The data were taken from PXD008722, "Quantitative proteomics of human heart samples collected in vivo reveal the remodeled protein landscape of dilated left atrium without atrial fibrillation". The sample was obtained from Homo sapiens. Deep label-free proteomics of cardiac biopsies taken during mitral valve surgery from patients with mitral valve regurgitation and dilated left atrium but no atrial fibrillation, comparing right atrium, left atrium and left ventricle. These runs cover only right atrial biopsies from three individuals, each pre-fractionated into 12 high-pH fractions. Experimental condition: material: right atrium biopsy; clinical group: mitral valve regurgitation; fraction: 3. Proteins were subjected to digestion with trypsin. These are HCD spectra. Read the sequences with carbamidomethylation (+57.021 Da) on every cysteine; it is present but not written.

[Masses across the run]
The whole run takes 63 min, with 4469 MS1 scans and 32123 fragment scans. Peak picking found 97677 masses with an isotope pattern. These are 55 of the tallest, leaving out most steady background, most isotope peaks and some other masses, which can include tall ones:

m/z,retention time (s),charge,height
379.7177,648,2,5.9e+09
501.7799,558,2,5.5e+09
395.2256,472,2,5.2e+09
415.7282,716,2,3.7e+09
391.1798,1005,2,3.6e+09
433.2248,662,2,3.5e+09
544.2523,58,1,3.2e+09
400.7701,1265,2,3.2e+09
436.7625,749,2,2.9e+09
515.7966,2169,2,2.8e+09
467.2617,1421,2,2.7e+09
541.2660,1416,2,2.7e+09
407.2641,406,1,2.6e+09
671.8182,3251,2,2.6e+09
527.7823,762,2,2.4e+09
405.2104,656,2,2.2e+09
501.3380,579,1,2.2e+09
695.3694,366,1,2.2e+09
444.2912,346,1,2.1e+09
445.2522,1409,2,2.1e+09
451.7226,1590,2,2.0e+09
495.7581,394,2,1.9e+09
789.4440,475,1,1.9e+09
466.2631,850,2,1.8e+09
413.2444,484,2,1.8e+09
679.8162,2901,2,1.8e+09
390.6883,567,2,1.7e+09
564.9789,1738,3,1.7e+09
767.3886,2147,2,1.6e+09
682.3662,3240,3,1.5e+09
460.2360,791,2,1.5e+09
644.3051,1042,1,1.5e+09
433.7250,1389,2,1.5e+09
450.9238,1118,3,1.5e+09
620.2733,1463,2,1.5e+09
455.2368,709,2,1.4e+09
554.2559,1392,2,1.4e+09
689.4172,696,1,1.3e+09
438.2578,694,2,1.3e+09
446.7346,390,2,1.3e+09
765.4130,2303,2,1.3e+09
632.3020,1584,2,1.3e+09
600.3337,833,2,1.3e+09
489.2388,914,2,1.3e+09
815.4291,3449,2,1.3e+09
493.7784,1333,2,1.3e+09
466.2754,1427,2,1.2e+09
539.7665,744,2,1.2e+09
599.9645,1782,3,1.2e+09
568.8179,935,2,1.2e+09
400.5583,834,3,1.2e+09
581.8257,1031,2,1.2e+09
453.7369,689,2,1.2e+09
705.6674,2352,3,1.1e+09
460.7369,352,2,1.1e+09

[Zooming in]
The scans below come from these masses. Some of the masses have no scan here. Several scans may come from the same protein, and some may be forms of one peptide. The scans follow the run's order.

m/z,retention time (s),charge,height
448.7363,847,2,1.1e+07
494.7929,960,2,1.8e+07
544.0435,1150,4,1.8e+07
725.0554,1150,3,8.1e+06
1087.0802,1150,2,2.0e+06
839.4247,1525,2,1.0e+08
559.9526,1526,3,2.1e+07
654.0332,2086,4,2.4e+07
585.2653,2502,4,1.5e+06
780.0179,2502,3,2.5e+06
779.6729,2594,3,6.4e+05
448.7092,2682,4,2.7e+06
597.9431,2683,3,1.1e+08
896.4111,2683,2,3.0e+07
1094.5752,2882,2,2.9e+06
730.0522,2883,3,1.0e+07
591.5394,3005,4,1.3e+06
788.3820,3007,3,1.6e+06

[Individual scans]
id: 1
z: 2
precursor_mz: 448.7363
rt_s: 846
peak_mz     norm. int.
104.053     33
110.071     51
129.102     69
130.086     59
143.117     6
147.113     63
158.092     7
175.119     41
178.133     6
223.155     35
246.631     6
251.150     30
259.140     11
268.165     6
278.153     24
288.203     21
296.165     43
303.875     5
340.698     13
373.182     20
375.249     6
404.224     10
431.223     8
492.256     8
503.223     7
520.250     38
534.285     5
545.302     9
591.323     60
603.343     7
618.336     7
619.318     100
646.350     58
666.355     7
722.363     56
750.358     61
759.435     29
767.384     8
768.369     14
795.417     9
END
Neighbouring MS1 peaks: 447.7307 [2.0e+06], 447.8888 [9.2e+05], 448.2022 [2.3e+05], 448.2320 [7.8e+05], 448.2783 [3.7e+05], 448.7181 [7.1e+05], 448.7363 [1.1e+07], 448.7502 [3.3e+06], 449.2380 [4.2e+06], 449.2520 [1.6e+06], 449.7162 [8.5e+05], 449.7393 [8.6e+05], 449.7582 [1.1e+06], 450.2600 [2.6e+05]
Fragment assignments:
Imm-M: 104.053
y1-H2O: 129.102
y1-NH3: 130.086
y1: 147.113
y2: 278.153
y5²⁺: 340.698
b3: 373.182
a4: 492.256
b4-NH3: 503.223
b4: 520.250
internal RFVM: 534.285
a5: 591.323
b5: 619.318
a6: 722.363
b6: 750.358
y6: 795.417
Best candidate: TDRFVMK, confident
Protein: Transferrin receptor protein 1 (TFRC, P02786)

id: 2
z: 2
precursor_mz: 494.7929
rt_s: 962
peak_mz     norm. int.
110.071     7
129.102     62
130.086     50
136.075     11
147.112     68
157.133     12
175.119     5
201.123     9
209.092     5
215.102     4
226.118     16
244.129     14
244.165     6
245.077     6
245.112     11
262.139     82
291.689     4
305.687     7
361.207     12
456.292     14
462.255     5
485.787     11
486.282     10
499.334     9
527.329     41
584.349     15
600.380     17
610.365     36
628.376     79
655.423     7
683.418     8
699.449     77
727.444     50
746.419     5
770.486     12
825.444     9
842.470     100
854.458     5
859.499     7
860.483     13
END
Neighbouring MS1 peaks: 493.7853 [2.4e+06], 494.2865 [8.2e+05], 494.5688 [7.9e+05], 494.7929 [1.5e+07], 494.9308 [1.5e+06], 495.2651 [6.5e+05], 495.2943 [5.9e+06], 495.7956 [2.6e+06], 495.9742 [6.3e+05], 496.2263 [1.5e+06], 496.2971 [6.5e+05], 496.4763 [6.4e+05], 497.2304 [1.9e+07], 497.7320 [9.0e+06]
Fragment assignments:
y1-H2O: 129.102
y1-NH3: 130.086
y1: 147.112
internal SL: 201.123
internal VD: 215.102
y2-H2O: 244.129
y2-NH3: 245.112
y2: 262.139
b6-H2O²⁺: 305.687
y3: 361.207
b4: 456.292
y4: 462.255
precursor-H2O²⁺: 485.787
precursor-NH3²⁺: 486.282
a5: 499.334
b5: 527.329
a6: 600.380
b6-H2O: 610.365
b6: 628.376
a7: 699.449
b7: 727.444
b8-NH3: 825.444
b8: 842.470
Best candidate: RVSLATVDK, confident
Protein: Selenoprotein P (SELENOP, P49908)

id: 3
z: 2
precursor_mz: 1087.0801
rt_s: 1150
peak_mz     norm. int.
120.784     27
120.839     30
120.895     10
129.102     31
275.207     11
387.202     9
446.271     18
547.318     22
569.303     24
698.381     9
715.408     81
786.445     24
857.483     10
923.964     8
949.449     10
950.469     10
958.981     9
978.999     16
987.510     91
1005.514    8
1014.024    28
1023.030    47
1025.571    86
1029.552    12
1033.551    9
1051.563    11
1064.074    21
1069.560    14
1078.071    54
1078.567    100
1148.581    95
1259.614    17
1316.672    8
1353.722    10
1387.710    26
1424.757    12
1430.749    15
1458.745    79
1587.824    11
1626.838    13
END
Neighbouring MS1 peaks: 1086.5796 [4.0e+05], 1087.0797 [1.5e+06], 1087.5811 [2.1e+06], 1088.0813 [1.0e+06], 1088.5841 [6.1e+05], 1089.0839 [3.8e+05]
Fragment assignments:
y1-H2O: 129.102
y2: 275.207
internal PVW[Trp->Kynurenin]: 387.202
y4: 446.271
y5: 547.318
b5-NH3: 569.303
y7-NH3: 698.381
y7: 715.408
y8: 786.445
y9: 857.483
y19-NH3²⁺: 978.999
y19²⁺: 987.510
b20-NH3²⁺: 1005.514
b20²⁺: 1014.024
y11: 1025.571
b9: 1033.551
y20²⁺: 1051.563
precursor-H2O²⁺: 1078.071
precursor-NH3²⁺: 1078.567
b10: 1148.581
b12: 1316.672
y14: 1353.722
b13: 1387.710
y15: 1424.757
a14: 1430.749
b14: 1458.745
y16: 1587.824
b16: 1626.838
Best candidate: AKPVW[Trp->Kynurenin]YAGRDPAAAPATGNKK, fairly confident
Protein: 2-oxoglutarate dehydrogenase complex component E1 (OGDH, Q02218)

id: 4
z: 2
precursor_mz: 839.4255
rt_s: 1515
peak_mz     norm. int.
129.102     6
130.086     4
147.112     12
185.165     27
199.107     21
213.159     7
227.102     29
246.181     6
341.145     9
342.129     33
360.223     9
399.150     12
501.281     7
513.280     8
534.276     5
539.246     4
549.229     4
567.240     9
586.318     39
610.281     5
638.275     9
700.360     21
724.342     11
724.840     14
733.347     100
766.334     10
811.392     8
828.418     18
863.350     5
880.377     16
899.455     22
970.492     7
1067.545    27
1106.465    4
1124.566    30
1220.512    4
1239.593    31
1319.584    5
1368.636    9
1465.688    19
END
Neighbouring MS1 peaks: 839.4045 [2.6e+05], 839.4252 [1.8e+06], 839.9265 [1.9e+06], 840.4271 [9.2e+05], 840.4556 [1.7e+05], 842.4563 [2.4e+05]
Fragment assignments:
y1-H2O: 129.102
y1-NH3: 130.086
y1: 147.112
a2: 185.165
internal PE-CO: 199.107
b2: 213.159
internal PE: 227.102
y2: 246.181
internal NPE: 341.145
internal PED: 342.129
y3: 360.223
internal PEDG: 399.150
y10²⁺: 534.276
internal PEDGPA: 567.240
y5: 586.318
y6: 700.360
y14-H2O²⁺: 724.342
y14-NH3²⁺: 724.840
y14²⁺: 733.347
y7-NH3: 811.392
y7: 828.418
y8: 899.455
y9: 970.492
y10: 1067.545
y11: 1124.566
y12: 1239.593
y13: 1368.636
y14: 1465.688
Best candidate: VIPEDGPAAQNPENVK, confident
Protein: 2-oxoglutarate dehydrogenase complex component E1 (OGDH, Q02218)

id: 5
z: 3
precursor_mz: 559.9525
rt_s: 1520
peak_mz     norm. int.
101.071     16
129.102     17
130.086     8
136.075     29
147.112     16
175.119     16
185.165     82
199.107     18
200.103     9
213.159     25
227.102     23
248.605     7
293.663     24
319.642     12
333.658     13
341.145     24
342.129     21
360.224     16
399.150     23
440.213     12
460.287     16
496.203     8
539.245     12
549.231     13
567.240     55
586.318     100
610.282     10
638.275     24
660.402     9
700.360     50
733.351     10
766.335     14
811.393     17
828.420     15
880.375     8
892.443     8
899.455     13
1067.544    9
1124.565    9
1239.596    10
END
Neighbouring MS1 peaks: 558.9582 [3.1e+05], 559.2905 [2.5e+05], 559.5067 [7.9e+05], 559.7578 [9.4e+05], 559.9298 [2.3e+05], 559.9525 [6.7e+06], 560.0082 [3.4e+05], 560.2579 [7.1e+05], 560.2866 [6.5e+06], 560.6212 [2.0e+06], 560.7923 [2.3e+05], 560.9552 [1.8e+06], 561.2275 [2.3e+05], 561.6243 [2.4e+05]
The same neutral mass as scan 4, at another charge and at about the same time. The peaks in common include scan 4's y5, y6, y7, y8, y10, y11, y12 and y14²⁺.
Fragment assignments:
Imm-Q: 101.071
y1-H2O: 129.102
y1-NH3: 130.086
y1: 147.112
a2: 185.165
internal PE-CO: 199.107
internal AQ: 200.103
b2: 213.159
internal PE: 227.102
y5²⁺: 293.663
internal NPE: 341.145
internal PED: 342.129
y3: 360.224
internal PEDG: 399.150
internal PENV: 440.213
internal PEDGP: 496.203
internal PEDGPA: 567.240
y5: 586.318
y6: 700.360
y14²⁺: 733.351
y7-NH3: 811.393
y7: 828.420
y8: 899.455
y10: 1067.544
y11: 1124.565
y12: 1239.596
Best candidate: VIPEDGPAAQNPENVK, confident
Protein: 2-oxoglutarate dehydrogenase complex component E1 (OGDH, Q02218)

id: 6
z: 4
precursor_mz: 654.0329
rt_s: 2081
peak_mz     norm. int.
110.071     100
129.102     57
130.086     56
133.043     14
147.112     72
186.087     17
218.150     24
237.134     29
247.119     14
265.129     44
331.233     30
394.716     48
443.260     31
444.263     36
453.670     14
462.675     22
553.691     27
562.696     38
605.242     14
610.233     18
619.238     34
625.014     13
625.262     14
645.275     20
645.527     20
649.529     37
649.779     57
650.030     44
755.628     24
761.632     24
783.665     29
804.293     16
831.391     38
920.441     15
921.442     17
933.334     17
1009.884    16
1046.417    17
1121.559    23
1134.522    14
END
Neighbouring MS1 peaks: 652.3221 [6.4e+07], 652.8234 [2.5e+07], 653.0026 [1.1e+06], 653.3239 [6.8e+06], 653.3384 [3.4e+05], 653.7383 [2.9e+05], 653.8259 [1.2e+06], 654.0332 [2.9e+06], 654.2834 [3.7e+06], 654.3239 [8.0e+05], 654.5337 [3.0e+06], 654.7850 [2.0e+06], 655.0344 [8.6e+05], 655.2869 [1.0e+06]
Fragment assignments: none
Best candidate: unidentified

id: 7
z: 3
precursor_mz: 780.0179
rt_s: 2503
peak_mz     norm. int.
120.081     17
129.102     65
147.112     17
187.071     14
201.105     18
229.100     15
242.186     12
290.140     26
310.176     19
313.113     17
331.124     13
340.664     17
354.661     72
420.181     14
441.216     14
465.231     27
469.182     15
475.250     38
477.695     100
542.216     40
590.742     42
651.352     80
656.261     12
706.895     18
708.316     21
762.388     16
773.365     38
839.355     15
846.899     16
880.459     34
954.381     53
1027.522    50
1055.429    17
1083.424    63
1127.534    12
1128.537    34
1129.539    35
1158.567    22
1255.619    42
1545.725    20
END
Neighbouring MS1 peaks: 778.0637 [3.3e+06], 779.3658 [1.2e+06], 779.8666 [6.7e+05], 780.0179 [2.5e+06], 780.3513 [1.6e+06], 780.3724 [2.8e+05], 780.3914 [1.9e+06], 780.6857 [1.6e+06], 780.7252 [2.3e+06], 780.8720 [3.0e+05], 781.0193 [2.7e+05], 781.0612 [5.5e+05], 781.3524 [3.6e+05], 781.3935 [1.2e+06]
Fragment assignments:
Imm-F: 120.081
y1-H2O: 129.102
y1: 147.112
internal PM-CO: 201.105
internal PM: 229.100
b5²⁺: 290.140
y2: 310.176
b6²⁺: 354.661
b7²⁺: 420.181
y3: 441.216
b4: 465.231
b8-NH3²⁺: 469.182
b8²⁺: 477.695
b9²⁺: 542.216
b10²⁺: 590.742
y5: 651.352
b11²⁺: 656.261
b6: 708.316
y6-NH3: 762.388
b7: 839.355
y7: 880.459
b8: 954.381
y8: 1027.522
a9: 1055.429
b9: 1083.424
y9: 1158.567
y10: 1255.619
Best candidate: RNGHNEMDEPMFTQPLMYK, confident
Protein: 2-oxoglutarate dehydrogenase complex component E1 (OGDH, Q02218)

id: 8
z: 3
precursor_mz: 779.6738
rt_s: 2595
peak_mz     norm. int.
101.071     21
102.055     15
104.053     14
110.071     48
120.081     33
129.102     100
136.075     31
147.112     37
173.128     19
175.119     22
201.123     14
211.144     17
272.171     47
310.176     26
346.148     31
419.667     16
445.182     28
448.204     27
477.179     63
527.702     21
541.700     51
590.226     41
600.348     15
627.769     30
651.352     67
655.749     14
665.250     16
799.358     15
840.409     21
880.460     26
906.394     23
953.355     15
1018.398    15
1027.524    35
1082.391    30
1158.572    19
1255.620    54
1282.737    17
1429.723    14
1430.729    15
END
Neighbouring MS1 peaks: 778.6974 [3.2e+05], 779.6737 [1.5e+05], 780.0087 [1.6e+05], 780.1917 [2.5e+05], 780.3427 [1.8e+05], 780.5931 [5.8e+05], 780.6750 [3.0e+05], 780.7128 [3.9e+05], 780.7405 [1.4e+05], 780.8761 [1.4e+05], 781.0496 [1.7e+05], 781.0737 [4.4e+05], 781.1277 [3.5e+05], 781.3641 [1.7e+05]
Relative to scan 7, the neutral mass is about 1.03 Da lighter. Recurring here: scan 7's y1, y2, y5, y7, y8, y9 and y10. Moved by the same mass, divided by the ion's charge: scan 7's b7²⁺ to 419.667, b8 to 953.355, b8²⁺ to 477.179, b9 to 1082.391, b9²⁺ to 541.700.
Fragment assignments:
Imm-Q: 101.071
Imm-E: 102.055
Imm-M: 104.053
Imm-H: 110.071
Imm-F: 120.081
y1-H2O: 129.102
Imm-Y: 136.075
y1: 147.112
internal PL: 211.144
y2: 310.176
b6²⁺: 346.148
b7²⁺: 419.667
b4: 448.204
b8²⁺: 477.179
b9²⁺: 541.700
b10²⁺: 590.226
y5: 651.352
b11²⁺: 655.749
y7: 880.460
b8: 953.355
b9-CH4SO: 1018.398
y8: 1027.524
b9: 1082.391
y9: 1158.572
y10: 1255.620
Best candidate: RN[Ammonia-loss]GHNEM[Oxidation]DEPMFTQPLMYK, tentative; alternatively RNGHN[Ammonia-loss]EM[Oxidation]DEPMFTQPLMYK, doubtful
These differ only in where the modification sits.
Protein: 2-oxoglutarate dehydrogenase complex component E1 (OGDH, Q02218), if the peptide is right

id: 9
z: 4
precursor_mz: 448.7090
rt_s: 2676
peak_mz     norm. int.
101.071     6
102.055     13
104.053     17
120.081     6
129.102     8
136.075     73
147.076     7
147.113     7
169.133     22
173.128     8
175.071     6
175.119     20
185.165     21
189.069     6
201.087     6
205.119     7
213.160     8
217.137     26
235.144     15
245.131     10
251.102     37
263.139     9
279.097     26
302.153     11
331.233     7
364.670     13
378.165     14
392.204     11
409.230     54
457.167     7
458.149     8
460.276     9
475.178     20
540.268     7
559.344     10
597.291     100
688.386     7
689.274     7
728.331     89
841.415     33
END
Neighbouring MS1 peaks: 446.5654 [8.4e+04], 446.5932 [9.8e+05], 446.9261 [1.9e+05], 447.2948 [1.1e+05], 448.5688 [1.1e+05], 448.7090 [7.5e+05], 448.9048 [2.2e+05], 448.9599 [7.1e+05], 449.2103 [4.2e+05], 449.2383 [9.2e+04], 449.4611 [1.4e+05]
Fragment assignments:
Imm-E: 102.055
Imm-M: 104.053
Imm-Y: 136.075
a2: 147.076
b2: 175.071
y1: 175.119
internal VI-CO: 185.165
internal MG: 189.069
y3²⁺: 205.119
internal VI: 213.160
internal IM-CO: 217.137
internal YV-CO: 235.144
internal IM: 245.131
internal DY-CO: 251.102
internal YV: 263.139
internal DY: 279.097
internal IMG: 302.153
y6²⁺: 364.670
internal VDY: 378.165
y3-NH3: 392.204
y3: 409.230
b5-H2O: 457.167
b5-NH3: 458.149
b5: 475.178
y4: 540.268
y5: 597.291
b7: 689.274
y6: 728.331
y7: 841.415
Best candidate: SSENGVDYVIMGMPHR, confident
Protein: 2-oxoglutarate dehydrogenase complex component E1 (OGDH, Q02218)

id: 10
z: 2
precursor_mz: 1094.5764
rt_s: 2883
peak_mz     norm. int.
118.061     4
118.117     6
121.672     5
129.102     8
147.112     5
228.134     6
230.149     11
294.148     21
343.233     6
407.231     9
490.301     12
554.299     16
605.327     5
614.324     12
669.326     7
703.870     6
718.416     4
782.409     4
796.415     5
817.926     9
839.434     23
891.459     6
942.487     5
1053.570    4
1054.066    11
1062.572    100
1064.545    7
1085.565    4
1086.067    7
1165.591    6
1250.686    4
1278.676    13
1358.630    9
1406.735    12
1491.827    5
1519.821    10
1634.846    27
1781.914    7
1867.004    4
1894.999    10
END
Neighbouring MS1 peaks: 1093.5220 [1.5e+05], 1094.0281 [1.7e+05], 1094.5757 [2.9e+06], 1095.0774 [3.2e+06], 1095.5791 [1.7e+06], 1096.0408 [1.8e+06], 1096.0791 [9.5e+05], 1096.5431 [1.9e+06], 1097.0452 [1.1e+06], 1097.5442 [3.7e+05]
Fragment assignments:
y1-H2O: 129.102
y1: 147.112
b2: 228.134
y2-CH4SO: 230.149
y2: 294.148
y3-CH4SO: 343.233
y3: 407.231
y4-CH4SO: 490.301
y4: 554.299
y5-CH4SO: 605.327
b5: 614.324
y5: 669.326
b12²⁺: 703.870
y6-CH4SO: 718.416
y6: 782.409
b14²⁺: 817.926
b7: 839.434
b15²⁺: 891.459
precursor-CH4SO²⁺: 1062.572
b9: 1064.545
precursor-H2O²⁺: 1085.565
precursor-NH3²⁺: 1086.067
b10: 1165.591
a11: 1250.686
b11: 1278.676
b12: 1406.735
a13: 1491.827
b13: 1519.821
b14: 1634.846
b15: 1781.914
a16: 1867.004
b16: 1894.999
Best candidate: VQTERPQPQTLQLDFLM[Oxidation]K, confident
Protein: Dynactin subunit 6 (DCTN6, O00399)

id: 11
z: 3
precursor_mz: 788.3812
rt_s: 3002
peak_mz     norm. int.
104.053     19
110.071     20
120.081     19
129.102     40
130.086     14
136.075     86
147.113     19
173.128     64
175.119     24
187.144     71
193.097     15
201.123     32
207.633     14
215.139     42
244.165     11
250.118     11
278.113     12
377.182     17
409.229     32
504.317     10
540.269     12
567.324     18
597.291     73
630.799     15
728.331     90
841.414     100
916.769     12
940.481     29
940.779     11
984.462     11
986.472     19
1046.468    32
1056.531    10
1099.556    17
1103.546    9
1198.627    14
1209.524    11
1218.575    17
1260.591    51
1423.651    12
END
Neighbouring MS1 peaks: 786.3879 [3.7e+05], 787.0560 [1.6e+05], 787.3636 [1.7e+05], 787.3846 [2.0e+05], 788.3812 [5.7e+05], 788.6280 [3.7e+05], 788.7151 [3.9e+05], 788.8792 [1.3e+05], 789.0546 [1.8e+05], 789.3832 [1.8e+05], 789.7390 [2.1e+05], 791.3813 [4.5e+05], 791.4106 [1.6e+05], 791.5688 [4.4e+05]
Relative to scan 9, this peptide measures about 571.31 Da heavier. Recurring here: that scan's y1, y3, y4, y5, y6 and y7. Moved by the same mass: scan 9's b7 to 1260.591 (b12 here).
Fragment assignments:
Imm-M: 104.053
Imm-H: 110.071
Imm-Y: 136.075
y1: 175.119
a2: 187.144
b2: 215.139
y3: 409.229
y4: 540.269
y5: 597.291
b12²⁺: 630.799
y6: 728.331
y7: 841.414
y8: 940.481
y9: 1103.546
y10: 1218.575
b12: 1260.591
b13: 1423.651
Best candidate: TIIDKSSEN[Deamidated]GVDYVIMGMPHR, fairly confident
Protein: 2-oxoglutarate dehydrogenase complex component E1 (OGDH, Q02218)

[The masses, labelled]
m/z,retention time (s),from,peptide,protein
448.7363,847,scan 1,TDRFVMK,TFRC
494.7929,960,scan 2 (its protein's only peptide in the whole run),RVSLATVDK,SELENOP (rests on one peptide)
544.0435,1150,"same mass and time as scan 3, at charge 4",AKPVW[Trp->Kynurenin]YAGRDPAAAPATGNKK,OGDH
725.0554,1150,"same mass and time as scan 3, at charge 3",AKPVW[Trp->Kynurenin]YAGRDPAAAPATGNKK,OGDH
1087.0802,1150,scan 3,AKPVW[Trp->Kynurenin]YAGRDPAAAPATGNKK,OGDH
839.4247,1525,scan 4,VIPEDGPAAQNPENVK,OGDH
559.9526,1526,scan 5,VIPEDGPAAQNPENVK,OGDH
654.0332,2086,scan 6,unknown,-
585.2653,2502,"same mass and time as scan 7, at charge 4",RNGHNEMDEPMFTQPLMYK,OGDH
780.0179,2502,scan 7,RNGHNEMDEPMFTQPLMYK,OGDH
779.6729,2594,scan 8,RN[Ammonia-loss]GHNEM[Oxidation]DEPMFTQPLMYK (uncertain),"OGDH, if the peptide is right"
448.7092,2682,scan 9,SSENGVDYVIMGMPHR,OGDH
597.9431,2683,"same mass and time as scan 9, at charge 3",SSENGVDYVIMGMPHR,OGDH
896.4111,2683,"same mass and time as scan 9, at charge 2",SSENGVDYVIMGMPHR,OGDH
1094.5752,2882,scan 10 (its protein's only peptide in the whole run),VQTERPQPQTLQLDFLM[Oxidation]K,DCTN6 (rests on one peptide)
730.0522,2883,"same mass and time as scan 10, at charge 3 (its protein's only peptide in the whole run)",VQTERPQPQTLQLDFLM[Oxidation]K,DCTN6 (rests on one peptide)
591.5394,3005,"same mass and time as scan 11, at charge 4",TIIDKSSEN[Deamidated]GVDYVIMGMPHR,OGDH
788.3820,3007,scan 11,TIIDKSSEN[Deamidated]GVDYVIMGMPHR,OGDH

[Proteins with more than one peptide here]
- Scans 3, 4, 5, 7, 9 and 11: 5 peptides of 2-oxoglutarate dehydrogenase complex component E1 (OGDH, Q02218). These scans cover residues 292-312, 510-528, 884-899 and 980-1000 of its 1023 residues. Scan 8 may belong here too.